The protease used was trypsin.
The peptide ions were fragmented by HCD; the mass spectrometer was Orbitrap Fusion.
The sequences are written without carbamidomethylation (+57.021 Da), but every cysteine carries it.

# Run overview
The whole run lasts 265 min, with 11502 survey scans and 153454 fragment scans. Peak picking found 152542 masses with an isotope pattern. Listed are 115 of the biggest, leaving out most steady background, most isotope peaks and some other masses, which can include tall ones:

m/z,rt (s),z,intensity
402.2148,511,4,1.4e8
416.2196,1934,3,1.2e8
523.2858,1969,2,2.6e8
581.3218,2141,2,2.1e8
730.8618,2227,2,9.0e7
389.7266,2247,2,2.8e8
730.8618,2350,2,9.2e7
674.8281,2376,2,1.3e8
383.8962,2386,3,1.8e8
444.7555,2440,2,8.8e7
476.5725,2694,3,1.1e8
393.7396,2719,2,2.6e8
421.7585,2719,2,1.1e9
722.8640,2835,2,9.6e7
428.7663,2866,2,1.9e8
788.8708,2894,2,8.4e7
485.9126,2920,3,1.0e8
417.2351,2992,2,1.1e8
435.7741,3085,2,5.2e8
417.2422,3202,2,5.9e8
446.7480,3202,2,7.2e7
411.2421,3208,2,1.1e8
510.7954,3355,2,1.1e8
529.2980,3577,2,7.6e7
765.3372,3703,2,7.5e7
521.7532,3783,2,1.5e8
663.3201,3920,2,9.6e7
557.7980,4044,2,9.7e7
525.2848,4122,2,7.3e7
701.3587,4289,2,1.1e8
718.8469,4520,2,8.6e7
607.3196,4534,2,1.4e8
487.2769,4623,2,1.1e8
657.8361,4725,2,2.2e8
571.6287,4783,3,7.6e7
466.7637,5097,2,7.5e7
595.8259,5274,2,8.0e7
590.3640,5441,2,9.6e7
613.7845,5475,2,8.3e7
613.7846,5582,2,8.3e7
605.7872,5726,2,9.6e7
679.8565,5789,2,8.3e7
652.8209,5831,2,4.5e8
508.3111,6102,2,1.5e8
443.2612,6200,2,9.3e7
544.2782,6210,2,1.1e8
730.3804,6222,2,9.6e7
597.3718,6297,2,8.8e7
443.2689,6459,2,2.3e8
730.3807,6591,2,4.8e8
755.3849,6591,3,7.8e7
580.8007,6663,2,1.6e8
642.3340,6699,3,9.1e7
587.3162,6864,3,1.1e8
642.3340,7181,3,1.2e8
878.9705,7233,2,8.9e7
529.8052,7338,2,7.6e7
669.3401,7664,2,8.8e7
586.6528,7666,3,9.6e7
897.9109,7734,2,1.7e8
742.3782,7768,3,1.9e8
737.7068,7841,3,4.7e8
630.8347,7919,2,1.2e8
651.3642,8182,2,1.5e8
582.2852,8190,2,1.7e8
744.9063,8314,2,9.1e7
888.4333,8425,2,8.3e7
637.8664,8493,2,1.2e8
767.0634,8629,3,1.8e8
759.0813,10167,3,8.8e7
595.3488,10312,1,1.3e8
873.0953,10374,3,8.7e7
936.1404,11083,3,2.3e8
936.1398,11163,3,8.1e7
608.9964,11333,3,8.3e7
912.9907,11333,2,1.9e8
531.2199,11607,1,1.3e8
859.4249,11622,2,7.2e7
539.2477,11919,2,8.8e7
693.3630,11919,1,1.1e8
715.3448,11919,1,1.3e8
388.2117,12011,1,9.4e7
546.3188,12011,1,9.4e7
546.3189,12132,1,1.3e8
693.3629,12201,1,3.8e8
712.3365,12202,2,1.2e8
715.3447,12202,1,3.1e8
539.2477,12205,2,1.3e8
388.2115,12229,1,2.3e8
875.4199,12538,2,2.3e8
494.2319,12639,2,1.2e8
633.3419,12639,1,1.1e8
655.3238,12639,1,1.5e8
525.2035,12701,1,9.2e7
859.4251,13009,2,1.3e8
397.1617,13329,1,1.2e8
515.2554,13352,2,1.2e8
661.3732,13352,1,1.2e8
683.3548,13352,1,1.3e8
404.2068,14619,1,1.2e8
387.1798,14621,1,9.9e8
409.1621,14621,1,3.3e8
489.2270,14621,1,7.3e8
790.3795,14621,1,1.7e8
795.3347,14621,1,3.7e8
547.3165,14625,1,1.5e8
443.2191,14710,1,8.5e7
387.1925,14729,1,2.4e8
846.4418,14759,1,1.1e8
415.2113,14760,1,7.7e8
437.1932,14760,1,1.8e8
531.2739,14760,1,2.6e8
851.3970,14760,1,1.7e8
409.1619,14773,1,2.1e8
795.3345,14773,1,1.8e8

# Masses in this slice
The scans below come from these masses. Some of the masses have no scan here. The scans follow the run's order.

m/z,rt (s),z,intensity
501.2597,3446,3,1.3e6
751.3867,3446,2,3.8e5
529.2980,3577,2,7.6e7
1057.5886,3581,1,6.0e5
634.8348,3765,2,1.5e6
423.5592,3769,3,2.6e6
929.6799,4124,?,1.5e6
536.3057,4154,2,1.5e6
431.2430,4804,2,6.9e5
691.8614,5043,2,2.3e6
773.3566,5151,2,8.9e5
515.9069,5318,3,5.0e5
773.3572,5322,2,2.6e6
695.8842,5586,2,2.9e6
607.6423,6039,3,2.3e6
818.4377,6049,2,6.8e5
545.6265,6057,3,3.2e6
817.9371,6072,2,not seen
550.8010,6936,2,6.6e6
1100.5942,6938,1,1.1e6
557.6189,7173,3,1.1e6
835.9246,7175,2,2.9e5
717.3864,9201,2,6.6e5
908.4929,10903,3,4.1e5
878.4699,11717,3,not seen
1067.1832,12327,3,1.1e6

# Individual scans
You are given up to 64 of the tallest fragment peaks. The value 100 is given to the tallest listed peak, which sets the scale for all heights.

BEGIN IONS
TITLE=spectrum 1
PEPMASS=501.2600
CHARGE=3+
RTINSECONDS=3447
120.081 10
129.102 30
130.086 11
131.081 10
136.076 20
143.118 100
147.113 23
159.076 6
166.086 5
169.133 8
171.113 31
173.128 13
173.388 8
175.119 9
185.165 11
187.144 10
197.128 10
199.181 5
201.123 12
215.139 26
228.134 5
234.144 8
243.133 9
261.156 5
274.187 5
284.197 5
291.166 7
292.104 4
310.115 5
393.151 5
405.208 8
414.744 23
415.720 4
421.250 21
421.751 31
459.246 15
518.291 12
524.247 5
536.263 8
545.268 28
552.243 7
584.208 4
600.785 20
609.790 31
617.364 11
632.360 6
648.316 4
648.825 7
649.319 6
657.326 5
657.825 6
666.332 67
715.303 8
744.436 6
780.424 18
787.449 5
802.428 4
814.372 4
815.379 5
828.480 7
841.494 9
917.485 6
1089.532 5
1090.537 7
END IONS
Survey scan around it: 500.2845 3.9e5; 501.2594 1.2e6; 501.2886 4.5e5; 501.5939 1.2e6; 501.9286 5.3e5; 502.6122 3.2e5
Candidates, best first: {"AVLEGDHYVLNGSK": "near certain"}
Marked peaks:
129.102  y1-18
130.086  y1-17
136.076  Imm-Y
143.118  a2
147.113  y1
171.113  b2
215.139  internal LE-28
228.134  internal LN
234.144  y2
243.133  internal LE
284.197  b3
291.166  y3
310.115  internal GDH
405.208  y4
459.246  y8(2+)
518.291  y5
536.263  y10-18(2+)
545.268  y10(2+)
600.785  y11-18(2+)
609.790  y11(2+)
617.364  y6
657.326  y12-18(2+)
657.825  y12-17(2+)
666.332  y12(2+)
780.424  y7
917.485  y8
1089.532  y10

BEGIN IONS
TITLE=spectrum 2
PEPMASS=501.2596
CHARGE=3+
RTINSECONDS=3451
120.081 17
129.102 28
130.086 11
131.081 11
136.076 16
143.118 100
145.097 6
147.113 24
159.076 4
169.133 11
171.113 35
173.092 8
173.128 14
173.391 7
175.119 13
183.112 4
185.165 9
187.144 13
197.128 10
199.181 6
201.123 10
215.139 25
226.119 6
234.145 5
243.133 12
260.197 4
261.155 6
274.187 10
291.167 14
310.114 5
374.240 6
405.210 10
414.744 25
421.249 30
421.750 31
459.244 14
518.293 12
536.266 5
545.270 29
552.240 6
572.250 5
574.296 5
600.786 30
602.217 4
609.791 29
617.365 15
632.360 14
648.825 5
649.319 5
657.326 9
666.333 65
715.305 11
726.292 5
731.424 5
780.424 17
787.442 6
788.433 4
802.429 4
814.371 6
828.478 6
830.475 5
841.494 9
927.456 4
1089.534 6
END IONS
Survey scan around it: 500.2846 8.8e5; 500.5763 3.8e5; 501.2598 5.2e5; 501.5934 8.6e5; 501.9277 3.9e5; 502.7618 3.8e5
Same precursor as scan 1 and at about the same time. Recurring here: scan 1's y5, y6, y7, y8(2+), y10, y10(2+), y11(2+) and y12(2+).
Candidates, best first: {"AVLEGDHYVLNGSK": "near certain"}
Marked peaks:
129.102  y1-18
130.086  y1-17
136.076  Imm-Y
143.118  a2
147.113  y1
171.113  b2
215.139  internal LE-28
234.145  y2
243.133  internal LE
291.167  y3
310.114  internal GDH
405.210  y4
459.244  y8(2+)
518.293  y5
536.266  y10-18(2+)
545.270  y10(2+)
600.786  y11-18(2+)
609.791  y11(2+)
617.365  y6
657.326  y12-18(2+)
666.333  y12(2+)
780.424  y7
1089.534  y10

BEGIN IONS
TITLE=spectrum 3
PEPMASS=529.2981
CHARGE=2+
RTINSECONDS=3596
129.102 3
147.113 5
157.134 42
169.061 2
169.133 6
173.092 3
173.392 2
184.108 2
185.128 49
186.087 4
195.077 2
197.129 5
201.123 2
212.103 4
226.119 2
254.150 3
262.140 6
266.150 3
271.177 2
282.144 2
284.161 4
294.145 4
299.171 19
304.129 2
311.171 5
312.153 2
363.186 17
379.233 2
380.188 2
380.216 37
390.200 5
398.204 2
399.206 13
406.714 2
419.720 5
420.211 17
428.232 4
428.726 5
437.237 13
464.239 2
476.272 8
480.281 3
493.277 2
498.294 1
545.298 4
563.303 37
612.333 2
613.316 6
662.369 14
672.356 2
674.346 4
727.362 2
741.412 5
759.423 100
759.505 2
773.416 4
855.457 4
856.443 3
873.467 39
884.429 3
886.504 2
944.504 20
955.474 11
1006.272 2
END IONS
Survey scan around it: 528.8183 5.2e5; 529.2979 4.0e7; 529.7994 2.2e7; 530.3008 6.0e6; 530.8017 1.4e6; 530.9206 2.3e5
Candidates, best first: {"LANPVSLTDK": "near certain"}
Marked peaks:
129.102  y1-18
147.113  y1
157.134  a2
169.133  internal PV-28
184.108  internal NP-28
185.128  b2
186.087  internal AN
197.129  internal PV
201.123  internal SL
212.103  internal NP
262.140  y2
266.150  internal PVS-18
271.177  a3
282.144  b3-17
284.161  internal PVS
299.171  b3
311.171  internal NPV
363.186  y3
380.216  y7(2+)
398.204  internal NPVS
428.232  y8-18(2+)
428.726  y8-17(2+)
437.237  y8(2+)
464.239  y9-17(2+)
476.272  y4
498.294  internal PVSLT
545.298  y5-18
563.303  y5
613.316  internal PVSLTD
662.369  y6
741.412  y7-18
759.423  y7
855.457  y8-18
856.443  y8-17
873.467  y8
944.504  y9

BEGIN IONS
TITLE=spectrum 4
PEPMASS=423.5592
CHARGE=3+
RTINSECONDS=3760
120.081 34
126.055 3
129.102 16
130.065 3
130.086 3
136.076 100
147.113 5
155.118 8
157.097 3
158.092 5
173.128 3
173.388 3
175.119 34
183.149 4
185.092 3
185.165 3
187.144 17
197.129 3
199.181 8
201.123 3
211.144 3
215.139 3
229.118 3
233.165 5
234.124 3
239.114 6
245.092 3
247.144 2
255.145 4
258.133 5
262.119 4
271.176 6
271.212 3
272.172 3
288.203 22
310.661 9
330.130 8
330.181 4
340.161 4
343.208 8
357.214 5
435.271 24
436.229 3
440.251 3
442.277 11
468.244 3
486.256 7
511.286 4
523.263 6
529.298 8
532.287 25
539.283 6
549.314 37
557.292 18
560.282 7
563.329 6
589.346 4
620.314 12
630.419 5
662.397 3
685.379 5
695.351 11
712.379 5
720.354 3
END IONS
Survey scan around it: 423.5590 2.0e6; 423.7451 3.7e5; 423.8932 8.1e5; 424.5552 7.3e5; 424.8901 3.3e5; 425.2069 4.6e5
Candidates, best first: {"KIDEAYNFIR": "near certain"}
Marked peaks:
120.081  Imm-F
136.076  Imm-Y
158.092  y1-17
175.119  y1
201.123  internal ID-28
229.118  internal ID
234.124  internal NF-28
262.119  internal NF
271.176  y2-17
288.203  y2
357.214  b3
435.271  y3
468.244  b4-18
486.256  b4
529.298  a5
532.287  y4-17
539.283  b5-18
549.314  y4
557.292  b5
695.351  y5-17
712.379  y5
720.354  b6

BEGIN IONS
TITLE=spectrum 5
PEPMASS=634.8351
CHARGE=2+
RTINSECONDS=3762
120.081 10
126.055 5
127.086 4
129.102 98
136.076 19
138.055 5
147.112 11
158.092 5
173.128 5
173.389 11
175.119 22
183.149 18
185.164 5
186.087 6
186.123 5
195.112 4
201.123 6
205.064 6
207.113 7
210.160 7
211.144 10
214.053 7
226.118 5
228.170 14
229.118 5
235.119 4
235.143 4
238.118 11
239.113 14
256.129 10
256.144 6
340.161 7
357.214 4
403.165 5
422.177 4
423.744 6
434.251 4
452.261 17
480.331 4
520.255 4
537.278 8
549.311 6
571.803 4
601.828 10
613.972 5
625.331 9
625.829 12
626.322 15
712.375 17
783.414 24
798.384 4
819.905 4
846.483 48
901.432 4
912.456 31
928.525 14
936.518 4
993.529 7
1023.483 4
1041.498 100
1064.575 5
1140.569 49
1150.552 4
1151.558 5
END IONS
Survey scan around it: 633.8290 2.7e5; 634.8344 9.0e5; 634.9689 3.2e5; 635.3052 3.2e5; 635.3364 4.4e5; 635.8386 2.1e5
Same neutral mass as scan 4, at another charge and at about the same time. Shared peaks include scan 4's b3, y1, y4 and y5.
Candidates, best first: {"KIDEAYNFIR": "near certain"}
Marked peaks:
120.081  Imm-F
136.076  Imm-Y
158.092  y1-17
175.119  y1
357.214  b3
549.311  y4
625.829  prec-18(2+)
626.322  prec-17(2+)
712.375  y5
783.414  y6
912.456  y7
1140.569  y9

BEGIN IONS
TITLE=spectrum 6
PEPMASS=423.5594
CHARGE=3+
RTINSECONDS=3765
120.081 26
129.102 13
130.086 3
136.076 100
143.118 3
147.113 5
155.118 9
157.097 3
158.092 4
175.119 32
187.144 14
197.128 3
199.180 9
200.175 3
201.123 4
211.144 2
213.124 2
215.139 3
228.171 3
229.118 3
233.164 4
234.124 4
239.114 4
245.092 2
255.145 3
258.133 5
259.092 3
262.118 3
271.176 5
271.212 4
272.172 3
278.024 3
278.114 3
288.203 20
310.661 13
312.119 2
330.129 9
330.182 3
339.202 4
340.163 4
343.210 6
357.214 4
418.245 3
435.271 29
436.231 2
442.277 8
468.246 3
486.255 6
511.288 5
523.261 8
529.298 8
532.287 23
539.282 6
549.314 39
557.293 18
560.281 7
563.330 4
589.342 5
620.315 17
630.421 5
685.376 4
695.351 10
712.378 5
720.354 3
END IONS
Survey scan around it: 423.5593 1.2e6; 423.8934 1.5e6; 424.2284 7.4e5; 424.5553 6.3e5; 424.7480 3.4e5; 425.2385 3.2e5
Same precursor as scan 4 and at about the same time. Recurring here: that scan's b4, b5, b6, y1, y2, y3, y4 and y5.
Candidates, best first: {"KIDEAYNFIR": "near certain"}
Marked peaks:
120.081  Imm-F
136.076  Imm-Y
158.092  y1-17
175.119  y1
201.123  internal ID-28
229.118  internal ID
234.124  internal NF-28
262.118  internal NF
271.176  y2-17
278.114  internal YN
288.203  y2
339.202  b3-18
357.214  b3
418.245  y3-17
435.271  y3
468.246  b4-18
486.255  b4
529.298  a5
532.287  y4-17
539.282  b5-18
549.314  y4
557.293  b5
695.351  y5-17
712.378  y5
720.354  b6

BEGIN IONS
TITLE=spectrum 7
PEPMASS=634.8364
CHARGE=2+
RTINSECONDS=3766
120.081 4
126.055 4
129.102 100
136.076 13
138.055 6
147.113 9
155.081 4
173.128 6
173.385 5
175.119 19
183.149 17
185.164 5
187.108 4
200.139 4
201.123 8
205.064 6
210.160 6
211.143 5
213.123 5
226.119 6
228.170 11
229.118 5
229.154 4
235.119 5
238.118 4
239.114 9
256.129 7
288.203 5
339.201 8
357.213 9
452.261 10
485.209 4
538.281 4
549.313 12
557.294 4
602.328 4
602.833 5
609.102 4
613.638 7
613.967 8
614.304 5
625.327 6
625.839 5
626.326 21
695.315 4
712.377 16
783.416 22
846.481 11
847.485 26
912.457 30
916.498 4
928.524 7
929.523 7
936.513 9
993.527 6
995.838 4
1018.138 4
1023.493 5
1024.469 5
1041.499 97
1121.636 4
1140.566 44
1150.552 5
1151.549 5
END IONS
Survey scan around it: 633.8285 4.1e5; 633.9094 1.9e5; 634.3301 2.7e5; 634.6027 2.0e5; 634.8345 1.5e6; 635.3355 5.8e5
The same neutral mass as scan 6, in a different charge state and at about the same time. Recurring here: that scan's b3, b5, y1, y2, y4 and y5.
Candidates, best first: {"KIDEAYNFIR": "near certain"}
Marked peaks:
120.081  Imm-F
136.076  Imm-Y
175.119  y1
288.203  y2
339.201  b3-18
357.213  b3
549.313  y4
557.294  b5
626.326  prec-17(2+)
712.377  y5
783.416  y6
912.457  y7
1140.566  y9

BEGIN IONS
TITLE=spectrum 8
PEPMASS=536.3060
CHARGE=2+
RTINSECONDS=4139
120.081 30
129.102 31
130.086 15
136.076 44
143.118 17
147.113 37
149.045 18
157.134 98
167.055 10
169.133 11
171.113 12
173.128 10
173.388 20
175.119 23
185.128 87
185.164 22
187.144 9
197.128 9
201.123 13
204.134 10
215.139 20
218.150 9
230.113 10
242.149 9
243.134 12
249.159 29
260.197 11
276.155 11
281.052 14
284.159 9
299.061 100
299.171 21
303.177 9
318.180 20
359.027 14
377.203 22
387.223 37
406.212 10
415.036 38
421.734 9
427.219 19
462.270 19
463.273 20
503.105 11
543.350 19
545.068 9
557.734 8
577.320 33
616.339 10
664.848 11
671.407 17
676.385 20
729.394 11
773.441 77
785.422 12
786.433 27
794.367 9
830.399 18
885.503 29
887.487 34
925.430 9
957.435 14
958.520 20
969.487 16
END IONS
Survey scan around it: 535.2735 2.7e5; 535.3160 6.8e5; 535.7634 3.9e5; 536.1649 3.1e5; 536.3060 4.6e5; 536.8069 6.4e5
Candidates, best first: unknown

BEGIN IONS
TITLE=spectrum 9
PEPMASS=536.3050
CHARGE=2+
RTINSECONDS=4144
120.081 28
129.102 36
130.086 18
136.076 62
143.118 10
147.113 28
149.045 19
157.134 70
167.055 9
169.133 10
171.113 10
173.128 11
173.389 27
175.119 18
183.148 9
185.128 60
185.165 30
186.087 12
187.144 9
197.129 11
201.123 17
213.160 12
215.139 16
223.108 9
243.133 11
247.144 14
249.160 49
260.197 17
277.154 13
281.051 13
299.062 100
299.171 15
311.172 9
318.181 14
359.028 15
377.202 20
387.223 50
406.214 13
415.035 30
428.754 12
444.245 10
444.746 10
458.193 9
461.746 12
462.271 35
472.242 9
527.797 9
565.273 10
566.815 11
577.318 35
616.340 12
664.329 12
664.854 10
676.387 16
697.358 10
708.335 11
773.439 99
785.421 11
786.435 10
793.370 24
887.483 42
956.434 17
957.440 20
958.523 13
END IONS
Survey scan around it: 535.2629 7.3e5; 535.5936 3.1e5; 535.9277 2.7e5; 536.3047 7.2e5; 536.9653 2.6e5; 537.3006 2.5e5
Candidates, best first: no confident match

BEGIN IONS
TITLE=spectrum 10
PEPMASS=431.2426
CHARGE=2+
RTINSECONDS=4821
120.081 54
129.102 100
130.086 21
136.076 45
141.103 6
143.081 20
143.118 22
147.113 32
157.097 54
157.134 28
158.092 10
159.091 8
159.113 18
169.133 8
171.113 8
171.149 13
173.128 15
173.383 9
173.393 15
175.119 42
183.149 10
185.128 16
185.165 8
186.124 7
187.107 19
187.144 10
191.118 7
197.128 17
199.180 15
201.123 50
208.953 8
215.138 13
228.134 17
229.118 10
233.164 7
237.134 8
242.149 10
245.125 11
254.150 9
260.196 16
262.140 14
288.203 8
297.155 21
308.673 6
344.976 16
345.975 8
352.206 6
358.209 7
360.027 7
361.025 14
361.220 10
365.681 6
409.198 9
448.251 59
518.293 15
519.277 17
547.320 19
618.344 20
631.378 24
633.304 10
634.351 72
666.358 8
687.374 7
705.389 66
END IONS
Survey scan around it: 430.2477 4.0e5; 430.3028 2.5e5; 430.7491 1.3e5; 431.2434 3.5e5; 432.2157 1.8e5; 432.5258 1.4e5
Candidates, best first: {"[Carbamyl]-LASVSVSR": "very likely"}
Marked peaks:
129.102  a1
157.097  b1
158.092  y1-17
175.119  y1
228.134  b2
245.125  y2-17
297.155  b3-18
308.673  y6-18(2+)
361.220  y3
448.251  y4
547.320  y5
634.351  y6
687.374  b7
705.389  y7

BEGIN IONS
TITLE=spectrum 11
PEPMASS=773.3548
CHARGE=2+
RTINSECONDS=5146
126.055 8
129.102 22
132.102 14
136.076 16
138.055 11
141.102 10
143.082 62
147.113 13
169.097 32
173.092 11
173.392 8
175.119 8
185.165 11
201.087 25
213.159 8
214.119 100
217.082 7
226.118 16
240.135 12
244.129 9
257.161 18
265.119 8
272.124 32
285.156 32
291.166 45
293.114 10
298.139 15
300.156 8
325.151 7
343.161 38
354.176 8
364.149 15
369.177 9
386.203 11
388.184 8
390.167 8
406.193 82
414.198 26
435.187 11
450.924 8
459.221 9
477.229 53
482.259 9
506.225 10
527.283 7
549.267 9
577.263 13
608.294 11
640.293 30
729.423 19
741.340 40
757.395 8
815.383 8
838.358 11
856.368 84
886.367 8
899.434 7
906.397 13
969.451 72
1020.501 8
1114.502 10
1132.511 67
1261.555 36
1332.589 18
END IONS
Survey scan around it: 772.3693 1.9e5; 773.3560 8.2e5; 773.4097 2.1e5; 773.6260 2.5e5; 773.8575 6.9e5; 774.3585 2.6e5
Candidates, best first: {"AAAAEYLDTYADGSK": "near certain"}
Marked peaks:
129.102  y1-18
136.076  Imm-Y
143.082  b2
147.113  y1
173.092  internal AE-28
201.087  internal AE
214.119  b3
217.082  internal DT
257.161  a4
265.119  internal TY
272.124  internal AAE
285.156  b4
291.166  y3
293.114  internal EY
343.161  internal AAAE
364.149  internal AEY
386.203  a5
388.184  y4-18
406.193  y4
414.198  b5
435.187  internal AAEY
459.221  y5-18
477.229  y5
549.267  a6
577.263  b6
640.293  y6
741.340  y7
838.358  y8-18
856.368  y8
969.451  y9
1114.502  y10-18
1132.511  y10
1261.555  y11
1332.589  y12

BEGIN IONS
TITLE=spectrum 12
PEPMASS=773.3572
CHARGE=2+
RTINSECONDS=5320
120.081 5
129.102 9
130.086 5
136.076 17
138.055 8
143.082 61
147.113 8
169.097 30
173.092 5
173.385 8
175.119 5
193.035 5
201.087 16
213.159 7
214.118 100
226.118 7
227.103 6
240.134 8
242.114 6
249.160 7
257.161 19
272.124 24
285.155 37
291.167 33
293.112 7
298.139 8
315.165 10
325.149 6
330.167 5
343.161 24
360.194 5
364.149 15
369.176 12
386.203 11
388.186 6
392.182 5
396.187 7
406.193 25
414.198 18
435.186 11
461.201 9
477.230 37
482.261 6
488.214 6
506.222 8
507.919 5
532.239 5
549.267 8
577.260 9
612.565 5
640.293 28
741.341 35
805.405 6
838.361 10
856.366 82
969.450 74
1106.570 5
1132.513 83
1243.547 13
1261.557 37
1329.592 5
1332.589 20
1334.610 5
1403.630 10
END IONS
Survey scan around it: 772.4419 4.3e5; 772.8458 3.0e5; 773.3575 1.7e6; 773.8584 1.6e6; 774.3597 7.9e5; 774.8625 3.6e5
The same precursor as scan 11, but 3 min later. The peaks in common include scan 11's y5, y6, y7, y8, y9, y10, y11 and y12.
Candidates, best first: {"AAAAEYLDTYADGSK": "near certain"}
Marked peaks:
129.102  y1-18
130.086  y1-17
136.076  Imm-Y
143.082  b2
147.113  y1
173.092  internal AE-28
201.087  internal AE
214.118  b3
257.161  a4
272.124  internal AAE
285.155  b4
291.167  y3
293.112  internal EY
330.167  internal LDT
343.161  internal AAAE
364.149  internal AEY
386.203  a5
388.186  y4-18
392.182  internal YLD
396.187  b5-18
406.193  y4
414.198  b5
435.186  internal AAEY
477.230  y5
549.267  a6
577.260  b6
640.293  y6
741.341  y7
838.361  y8-18
856.366  y8
969.450  y9
1132.513  y10
1243.547  y11-18
1261.557  y11
1332.589  y12
1403.630  y13

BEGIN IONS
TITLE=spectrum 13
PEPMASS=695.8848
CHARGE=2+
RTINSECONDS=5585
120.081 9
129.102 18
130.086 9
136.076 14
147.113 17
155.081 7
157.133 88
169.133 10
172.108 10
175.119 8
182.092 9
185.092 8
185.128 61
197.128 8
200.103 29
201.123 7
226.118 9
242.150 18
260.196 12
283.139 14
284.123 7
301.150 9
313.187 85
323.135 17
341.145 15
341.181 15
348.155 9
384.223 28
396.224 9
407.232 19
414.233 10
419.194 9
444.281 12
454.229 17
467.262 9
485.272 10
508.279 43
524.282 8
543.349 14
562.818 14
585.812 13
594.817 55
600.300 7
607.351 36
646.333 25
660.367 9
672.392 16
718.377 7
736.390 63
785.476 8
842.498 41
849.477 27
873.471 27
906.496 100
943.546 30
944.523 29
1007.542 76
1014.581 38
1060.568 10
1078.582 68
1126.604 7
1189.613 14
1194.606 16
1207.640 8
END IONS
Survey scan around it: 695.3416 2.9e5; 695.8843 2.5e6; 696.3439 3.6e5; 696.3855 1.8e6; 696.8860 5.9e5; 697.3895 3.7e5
Candidates, best first: {"ALQATGLEVTM[Oxidation]IK": "near certain"}
Marked peaks:
129.102  y1-18
130.086  y1-17
147.113  y1
157.133  a2
172.108  internal QA-28
185.128  b2
200.103  internal QA
201.123  internal VT
242.150  internal LQ
260.196  y2
283.139  internal QAT-18
301.150  internal QAT
313.187  b3
384.223  b4
407.232  y3
414.233  internal LQAT
444.281  y4-64
467.262  b5-18
485.272  b5
508.279  y4
524.282  b6-18
543.349  y5-64
594.817  y11-18(2+)
607.351  y5
660.367  y12(2+)
672.392  y6-64
718.377  y6-18
736.390  y6
785.476  y7-64
842.498  y8-64
849.477  y7
906.496  y8
943.546  y9-64
1007.542  y9
1014.581  y10-64
1060.568  y10-18
1078.582  y10
1189.613  y11-17

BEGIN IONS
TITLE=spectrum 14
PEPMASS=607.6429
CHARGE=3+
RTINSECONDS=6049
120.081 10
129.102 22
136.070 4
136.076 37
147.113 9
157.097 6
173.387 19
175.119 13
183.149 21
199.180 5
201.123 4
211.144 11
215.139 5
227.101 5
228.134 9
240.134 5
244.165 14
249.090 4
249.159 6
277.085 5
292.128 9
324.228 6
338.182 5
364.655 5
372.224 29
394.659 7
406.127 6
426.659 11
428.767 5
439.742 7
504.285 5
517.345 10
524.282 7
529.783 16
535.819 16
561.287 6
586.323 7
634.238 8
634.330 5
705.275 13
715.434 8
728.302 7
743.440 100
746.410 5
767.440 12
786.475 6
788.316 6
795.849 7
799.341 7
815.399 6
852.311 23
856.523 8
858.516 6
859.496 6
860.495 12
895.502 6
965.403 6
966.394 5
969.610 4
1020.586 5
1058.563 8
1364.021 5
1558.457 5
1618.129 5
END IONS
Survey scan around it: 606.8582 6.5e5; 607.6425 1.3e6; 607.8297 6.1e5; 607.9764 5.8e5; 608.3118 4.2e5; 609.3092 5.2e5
Candidates, best first: {"M[Oxidation]EEVEAM[Oxidation]LLPETLKR": "near certain"}
Marked peaks:
175.119  y1
249.090  a2
277.085  b2
324.228  internal LLP
372.224  y6(2+)
406.127  b3
428.767  y7(2+)
517.345  y4
634.238  b5
705.275  b6
743.440  y6
788.316  b7-64
852.311  b7
856.523  y7
965.403  b8
969.610  y8

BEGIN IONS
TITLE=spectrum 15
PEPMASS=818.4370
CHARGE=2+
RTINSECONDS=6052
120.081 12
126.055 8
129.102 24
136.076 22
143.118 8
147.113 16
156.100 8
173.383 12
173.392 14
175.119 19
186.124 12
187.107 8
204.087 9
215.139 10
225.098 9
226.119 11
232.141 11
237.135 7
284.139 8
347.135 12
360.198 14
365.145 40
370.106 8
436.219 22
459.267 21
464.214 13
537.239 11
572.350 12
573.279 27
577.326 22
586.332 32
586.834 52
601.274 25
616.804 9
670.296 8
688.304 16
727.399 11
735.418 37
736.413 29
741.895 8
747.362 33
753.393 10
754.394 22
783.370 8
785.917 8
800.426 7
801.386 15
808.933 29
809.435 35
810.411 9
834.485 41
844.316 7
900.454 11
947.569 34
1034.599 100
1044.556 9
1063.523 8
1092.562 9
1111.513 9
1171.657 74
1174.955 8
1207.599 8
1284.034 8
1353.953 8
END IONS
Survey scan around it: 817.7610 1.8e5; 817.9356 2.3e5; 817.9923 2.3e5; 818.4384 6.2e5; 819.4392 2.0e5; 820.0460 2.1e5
Candidates, best first: {"YSNVHSLVYIVQGR as its M+1 isotope": "near certain"}
Marked peaks:
136.076  Imm-Y
175.119  y1
225.098  internal HS
232.141  y2
237.135  internal VH
347.135  b3-18
360.198  y3
365.145  b3
436.219  a4
459.267  y4
464.214  b4
572.350  y5
573.279  a5
577.326  y10-18(2+)
586.332  y10(2+)
586.834  y10(2+) M+1
601.274  b5
670.296  b6-18
688.304  b6
727.399  y13-18(2+)
735.418  y6
783.370  b7-18
801.386  b7
808.933  prec-18(2+)
809.435  prec-18(2+) M+1
834.485  y7
900.454  b8
947.569  y8
1034.599  y9
1063.523  b9
1171.657  y10

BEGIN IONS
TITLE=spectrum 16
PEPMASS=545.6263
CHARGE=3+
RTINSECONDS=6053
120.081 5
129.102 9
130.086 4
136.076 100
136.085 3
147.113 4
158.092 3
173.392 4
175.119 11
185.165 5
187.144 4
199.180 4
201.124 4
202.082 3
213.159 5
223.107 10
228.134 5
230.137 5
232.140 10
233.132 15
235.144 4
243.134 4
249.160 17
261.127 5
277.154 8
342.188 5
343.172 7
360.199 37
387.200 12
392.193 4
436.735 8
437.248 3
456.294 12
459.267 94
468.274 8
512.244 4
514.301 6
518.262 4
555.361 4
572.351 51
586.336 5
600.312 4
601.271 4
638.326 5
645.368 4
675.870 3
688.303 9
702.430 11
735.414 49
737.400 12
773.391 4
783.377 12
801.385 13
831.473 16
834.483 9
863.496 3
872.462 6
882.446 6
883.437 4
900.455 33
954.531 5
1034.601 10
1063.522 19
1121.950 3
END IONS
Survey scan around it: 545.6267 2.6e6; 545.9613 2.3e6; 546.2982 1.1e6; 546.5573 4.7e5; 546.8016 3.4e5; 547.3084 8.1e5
Candidates, best first: {"YSNVHSLVYIVQGR": "near certain"}
Marked peaks:
136.076  Imm-Y
158.092  y1-17
175.119  y1
185.165  internal LV-28
201.124  internal SL
202.082  internal SN
213.159  internal LV
223.107  a2
228.134  internal VQ
230.137  y4(2+)
232.140  y2
249.160  internal YI-28
277.154  internal YI
342.188  y3-18
343.172  y3-17
360.199  y3
392.193  b7-18(2+)
437.248  internal VHSL
459.267  y4
572.351  y5
586.336  y10(2+)
601.271  b5
688.303  b6
735.414  y6
773.391  a7
783.377  b7-18
801.385  b7
834.483  y7
872.462  a8
882.446  b8-18
883.437  b8-17
900.455  b8
1034.601  y9
1063.522  b9

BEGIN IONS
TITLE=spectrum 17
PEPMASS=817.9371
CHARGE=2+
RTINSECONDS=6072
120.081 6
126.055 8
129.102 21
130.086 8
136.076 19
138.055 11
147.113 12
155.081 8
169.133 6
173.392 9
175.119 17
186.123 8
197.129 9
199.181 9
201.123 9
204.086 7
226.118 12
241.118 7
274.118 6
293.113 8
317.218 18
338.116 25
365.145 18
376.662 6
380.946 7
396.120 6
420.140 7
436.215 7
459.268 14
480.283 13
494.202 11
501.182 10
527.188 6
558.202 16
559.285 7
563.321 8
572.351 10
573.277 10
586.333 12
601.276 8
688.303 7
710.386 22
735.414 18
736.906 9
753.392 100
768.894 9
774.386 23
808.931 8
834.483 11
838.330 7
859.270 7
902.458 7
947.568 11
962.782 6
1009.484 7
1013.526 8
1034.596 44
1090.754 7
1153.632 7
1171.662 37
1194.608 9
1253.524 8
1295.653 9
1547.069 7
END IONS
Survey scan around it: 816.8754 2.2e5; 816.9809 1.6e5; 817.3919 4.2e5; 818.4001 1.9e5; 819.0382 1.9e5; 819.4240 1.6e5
Same neutral mass as scan 16, in a different charge state and at about the same time. Recurring here: scan 16's b6, y1, y4, y5, y6, y7, y9 and y10(2+).
Candidates, best first: {"YSNVHSLVYIVQGR": "near certain"}
Marked peaks:
136.076  Imm-Y
175.119  y1
365.145  b3
459.268  y4
572.351  y5
573.277  a5
586.333  y10(2+)
601.276  b5
688.303  b6
735.414  y6
808.931  prec-18(2+)
834.483  y7
947.568  y8
1034.596  y9
1171.662  y10

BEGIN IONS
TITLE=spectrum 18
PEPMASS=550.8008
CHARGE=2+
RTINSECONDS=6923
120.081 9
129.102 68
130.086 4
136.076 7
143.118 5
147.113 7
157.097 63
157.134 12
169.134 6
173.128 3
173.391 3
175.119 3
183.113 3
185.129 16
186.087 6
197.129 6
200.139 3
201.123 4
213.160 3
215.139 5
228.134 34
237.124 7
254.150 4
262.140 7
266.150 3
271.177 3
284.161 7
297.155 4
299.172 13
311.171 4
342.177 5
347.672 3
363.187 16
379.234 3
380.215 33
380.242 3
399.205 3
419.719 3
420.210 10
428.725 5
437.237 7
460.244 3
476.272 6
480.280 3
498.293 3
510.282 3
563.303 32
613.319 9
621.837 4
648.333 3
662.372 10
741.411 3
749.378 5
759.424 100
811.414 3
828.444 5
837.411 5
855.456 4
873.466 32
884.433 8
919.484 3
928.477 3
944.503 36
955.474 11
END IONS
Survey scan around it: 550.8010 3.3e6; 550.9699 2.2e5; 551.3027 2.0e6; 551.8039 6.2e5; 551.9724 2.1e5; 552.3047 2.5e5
Relative to scan 3, the neutral mass is about 43.01 Da heavier. The peaks in common include scan 3's y4, y5, y6, y7, y7(2+), y8, y8(2+) and y9. Moved by the same mass: scan 3's b2 to 228.134, b3 to 342.177.
Candidates, best first: {"[Carbamyl]-LANPVSLTDK": "very likely"}
Marked peaks:
129.102  a1
130.086  y1-17
147.113  y1
157.097  b1
169.134  internal PV-28
173.128  internal SL-28
183.113  internal SL-18
186.087  internal AN
197.129  internal PV
200.139  a2
201.123  internal SL
215.139  internal LT
228.134  b2
262.140  y2
266.150  internal PVS-18
284.161  internal PVS
311.171  internal NPV
342.177  b3
363.187  y3
380.215  y7(2+)
428.725  y8-17(2+)
437.237  y8(2+)
476.272  y4
498.293  internal PVSLT
563.303  y5
613.319  internal PVSLTD
662.372  y6
741.411  y7-18
759.424  y7
855.456  y8-18
873.466  y8
944.503  y9

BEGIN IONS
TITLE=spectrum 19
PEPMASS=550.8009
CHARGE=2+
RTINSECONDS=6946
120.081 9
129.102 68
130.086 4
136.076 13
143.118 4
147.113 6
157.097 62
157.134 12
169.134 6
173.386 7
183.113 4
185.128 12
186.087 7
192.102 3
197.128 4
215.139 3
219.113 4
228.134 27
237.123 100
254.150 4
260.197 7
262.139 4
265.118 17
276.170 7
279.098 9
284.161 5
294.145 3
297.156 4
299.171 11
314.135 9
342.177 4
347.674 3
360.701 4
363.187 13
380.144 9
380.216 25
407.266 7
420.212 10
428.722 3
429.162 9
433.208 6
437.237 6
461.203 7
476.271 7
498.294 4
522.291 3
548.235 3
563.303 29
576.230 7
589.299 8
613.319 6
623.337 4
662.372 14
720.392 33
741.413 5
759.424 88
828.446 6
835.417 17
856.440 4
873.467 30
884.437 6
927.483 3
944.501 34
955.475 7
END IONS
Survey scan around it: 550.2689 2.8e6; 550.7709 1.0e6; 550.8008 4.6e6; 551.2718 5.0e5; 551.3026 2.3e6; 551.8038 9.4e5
Same precursor as scan 18 and at about the same time. Shared peaks include scan 18's y4, y5, y6, y7, y7(2+), y8, y8(2+) and y9.
Candidates, best first: {"[Carbamyl]-LANPVSLTDK": "very likely"}
Marked peaks:
129.102  a1
130.086  y1-17
147.113  y1
157.097  b1
169.134  internal PV-28
186.087  internal AN
197.128  internal PV
215.139  internal LT
228.134  b2
262.139  y2
284.161  internal PVS
342.177  b3
363.187  y3
380.216  y7(2+)
428.722  y8-17(2+)
437.237  y8(2+)
476.271  y4
498.294  internal PVSLT
563.303  y5
613.319  internal PVSLTD
662.372  y6
741.413  y7-18
759.424  y7
856.440  y8-17
873.467  y8
927.483  y9-17
944.501  y9

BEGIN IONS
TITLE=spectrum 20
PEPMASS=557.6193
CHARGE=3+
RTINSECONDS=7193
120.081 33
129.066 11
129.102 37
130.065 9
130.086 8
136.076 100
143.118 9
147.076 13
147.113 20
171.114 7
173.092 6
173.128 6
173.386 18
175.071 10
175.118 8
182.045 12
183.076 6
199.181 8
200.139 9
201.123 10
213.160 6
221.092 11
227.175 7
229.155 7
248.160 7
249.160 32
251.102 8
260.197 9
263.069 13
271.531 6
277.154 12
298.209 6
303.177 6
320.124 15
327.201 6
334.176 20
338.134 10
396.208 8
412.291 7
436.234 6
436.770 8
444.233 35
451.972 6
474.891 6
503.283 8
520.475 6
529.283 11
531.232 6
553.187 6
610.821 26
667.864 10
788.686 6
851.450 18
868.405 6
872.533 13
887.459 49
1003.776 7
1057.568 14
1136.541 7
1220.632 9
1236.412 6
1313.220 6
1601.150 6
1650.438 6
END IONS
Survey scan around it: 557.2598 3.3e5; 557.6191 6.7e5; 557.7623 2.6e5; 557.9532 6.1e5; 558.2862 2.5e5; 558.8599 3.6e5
Candidates, best first: {"SSYLYGLPHELYTK": "near certain"}
Marked peaks:
129.102  y1-18
130.086  y1-17
136.076  Imm-Y
147.076  a2
147.113  y1
175.071  b2
248.160  y2
320.124  b3-18
334.176  internal LYG
338.134  b3
444.233  y7(2+)
529.283  y9(2+)
610.821  y10(2+)
887.459  y7
1057.568  y9
1220.632  y10

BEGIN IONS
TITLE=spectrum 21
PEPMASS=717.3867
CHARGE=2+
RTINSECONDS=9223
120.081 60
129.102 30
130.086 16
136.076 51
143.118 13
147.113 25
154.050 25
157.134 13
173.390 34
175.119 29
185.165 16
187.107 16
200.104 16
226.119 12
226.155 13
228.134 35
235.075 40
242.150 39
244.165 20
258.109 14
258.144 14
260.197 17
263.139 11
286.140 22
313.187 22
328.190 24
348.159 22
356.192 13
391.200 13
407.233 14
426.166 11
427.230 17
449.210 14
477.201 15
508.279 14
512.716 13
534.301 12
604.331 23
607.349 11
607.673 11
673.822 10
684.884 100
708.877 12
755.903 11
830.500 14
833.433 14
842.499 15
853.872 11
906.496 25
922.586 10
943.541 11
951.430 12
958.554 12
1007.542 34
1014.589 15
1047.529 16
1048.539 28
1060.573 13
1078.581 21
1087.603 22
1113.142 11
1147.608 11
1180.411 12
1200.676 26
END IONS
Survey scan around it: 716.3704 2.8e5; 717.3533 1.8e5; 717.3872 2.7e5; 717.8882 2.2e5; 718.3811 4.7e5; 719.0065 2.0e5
Compared with scan 13, this peptide measures about 43.00 Da heavier. Shared peaks include scan 13's y1, y2, y3, y4, y5, y8, y9 and y10. Shifted by that mass: that scan's b2 to 228.134, b3 to 356.192, b4 to 427.230.
Candidates, best first: {"[Carbamyl]-ALQATGLEVTM[Oxidation]IK": "very likely"}
Marked peaks:
129.102  y1-18
130.086  y1-17
147.113  y1
228.134  b2
260.197  y2
313.187  internal LQA
348.159  internal VTM[Oxidation]
356.192  b3
407.233  y3
427.230  b4
477.201  internal EVTM[Oxidation]
508.279  y4
607.349  y5
708.877  prec-17(2+)
842.499  y8-64
906.496  y8
943.541  y9-64
1007.542  y9
1014.589  y10-64
1060.573  y10-18
1078.581  y10

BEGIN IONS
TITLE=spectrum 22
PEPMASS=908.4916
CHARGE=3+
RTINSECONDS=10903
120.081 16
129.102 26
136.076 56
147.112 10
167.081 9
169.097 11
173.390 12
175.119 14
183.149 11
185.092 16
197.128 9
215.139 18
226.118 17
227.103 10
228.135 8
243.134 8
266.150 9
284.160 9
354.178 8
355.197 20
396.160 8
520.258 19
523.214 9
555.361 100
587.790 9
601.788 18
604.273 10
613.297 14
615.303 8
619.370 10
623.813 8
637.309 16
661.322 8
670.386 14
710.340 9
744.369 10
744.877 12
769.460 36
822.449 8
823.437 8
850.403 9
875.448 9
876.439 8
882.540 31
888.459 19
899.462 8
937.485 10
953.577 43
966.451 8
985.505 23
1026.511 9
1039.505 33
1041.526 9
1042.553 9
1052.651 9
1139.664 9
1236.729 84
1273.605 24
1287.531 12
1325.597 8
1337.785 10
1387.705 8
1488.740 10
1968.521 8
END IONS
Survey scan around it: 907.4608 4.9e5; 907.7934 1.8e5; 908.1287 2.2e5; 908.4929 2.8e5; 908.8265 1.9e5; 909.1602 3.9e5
Candidates, best first: {"TGYKYPITDYALTPSVAIVDPVLAR": "near certain"}
Marked peaks:
136.076  Imm-Y
167.081  internal PS-18
175.119  y1
185.092  internal PS
197.128  internal PV
215.139  internal IT
266.150  internal PSV-18
284.160  internal PSV
355.197  internal PSVA
520.258  b9(2+)
555.361  y5
601.788  b10(2+)
613.297  b5
637.309  b11(2+)
661.322  internal PITDYA
670.386  y6
744.369  b13(2+)
744.877  b13(2+) M+1
769.460  y7
823.437  b7
882.540  y8
953.577  y9
1039.505  b9
1052.651  y10
1139.664  y11
1236.729  y12
1273.605  b11
1337.785  y13

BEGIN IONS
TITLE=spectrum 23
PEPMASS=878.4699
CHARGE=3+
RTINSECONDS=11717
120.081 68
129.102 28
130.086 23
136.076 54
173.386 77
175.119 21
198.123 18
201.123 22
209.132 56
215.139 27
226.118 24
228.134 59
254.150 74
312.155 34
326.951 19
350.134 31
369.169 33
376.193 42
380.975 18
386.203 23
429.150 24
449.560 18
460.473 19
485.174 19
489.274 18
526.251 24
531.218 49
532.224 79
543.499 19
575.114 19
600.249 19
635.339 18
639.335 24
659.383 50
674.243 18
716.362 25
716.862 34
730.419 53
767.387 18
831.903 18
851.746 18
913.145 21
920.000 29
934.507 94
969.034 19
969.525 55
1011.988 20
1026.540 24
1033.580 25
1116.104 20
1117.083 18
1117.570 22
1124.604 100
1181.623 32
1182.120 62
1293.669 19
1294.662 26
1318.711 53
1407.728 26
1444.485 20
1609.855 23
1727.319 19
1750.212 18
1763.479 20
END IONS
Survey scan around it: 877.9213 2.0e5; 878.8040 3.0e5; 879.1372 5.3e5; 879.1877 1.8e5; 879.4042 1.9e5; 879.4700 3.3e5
Candidates, best first: {"GTINPVDVDIYKGEVVGFAGLLGSGR": "near certain"}
Marked peaks:
120.081  Imm-F
136.076  Imm-Y
175.119  y1
254.150  b3-18
312.155  internal PVD
376.193  y4
386.203  b4
489.274  y5
526.251  internal PVDVD
639.335  internal PVDVDI
659.383  y7
730.419  y8
934.507  y10
969.034  y19(2+)
1026.540  y20(2+)
1033.580  y11
1124.604  y22(2+)
1181.623  y23(2+)
1182.120  y23(2+) M+1
1318.711  y14
1609.855  y16

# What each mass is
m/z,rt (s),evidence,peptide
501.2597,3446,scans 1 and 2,AVLEGDHYVLNGSK
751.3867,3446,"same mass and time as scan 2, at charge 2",AVLEGDHYVLNGSK
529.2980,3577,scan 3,LANPVSLTDK
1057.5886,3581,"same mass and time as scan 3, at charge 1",LANPVSLTDK
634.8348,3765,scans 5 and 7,KIDEAYNFIR
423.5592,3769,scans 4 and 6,KIDEAYNFIR
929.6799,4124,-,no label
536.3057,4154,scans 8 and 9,no label
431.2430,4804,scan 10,[Carbamyl]-LASVSVSR
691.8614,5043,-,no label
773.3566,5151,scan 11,AAAAEYLDTYADGSK
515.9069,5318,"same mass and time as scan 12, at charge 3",AAAAEYLDTYADGSK
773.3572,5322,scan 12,AAAAEYLDTYADGSK
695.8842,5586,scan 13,ALQATGLEVTM[Oxidation]IK
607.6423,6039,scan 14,M[Oxidation]EEVEAM[Oxidation]LLPETLKR
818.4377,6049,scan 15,YSNVHSLVYIVQGR as its M+1 isotope
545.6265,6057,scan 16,YSNVHSLVYIVQGR
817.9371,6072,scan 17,YSNVHSLVYIVQGR
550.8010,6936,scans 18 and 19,[Carbamyl]-LANPVSLTDK
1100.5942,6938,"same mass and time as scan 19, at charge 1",[Carbamyl]-LANPVSLTDK
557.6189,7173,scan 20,SSYLYGLPHELYTK
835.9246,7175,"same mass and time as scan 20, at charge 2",SSYLYGLPHELYTK
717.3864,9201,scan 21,[Carbamyl]-ALQATGLEVTM[Oxidation]IK
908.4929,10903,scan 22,TGYKYPITDYALTPSVAIVDPVLAR
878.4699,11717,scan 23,GTINPVDVDIYKGEVVGFAGLLGSGR
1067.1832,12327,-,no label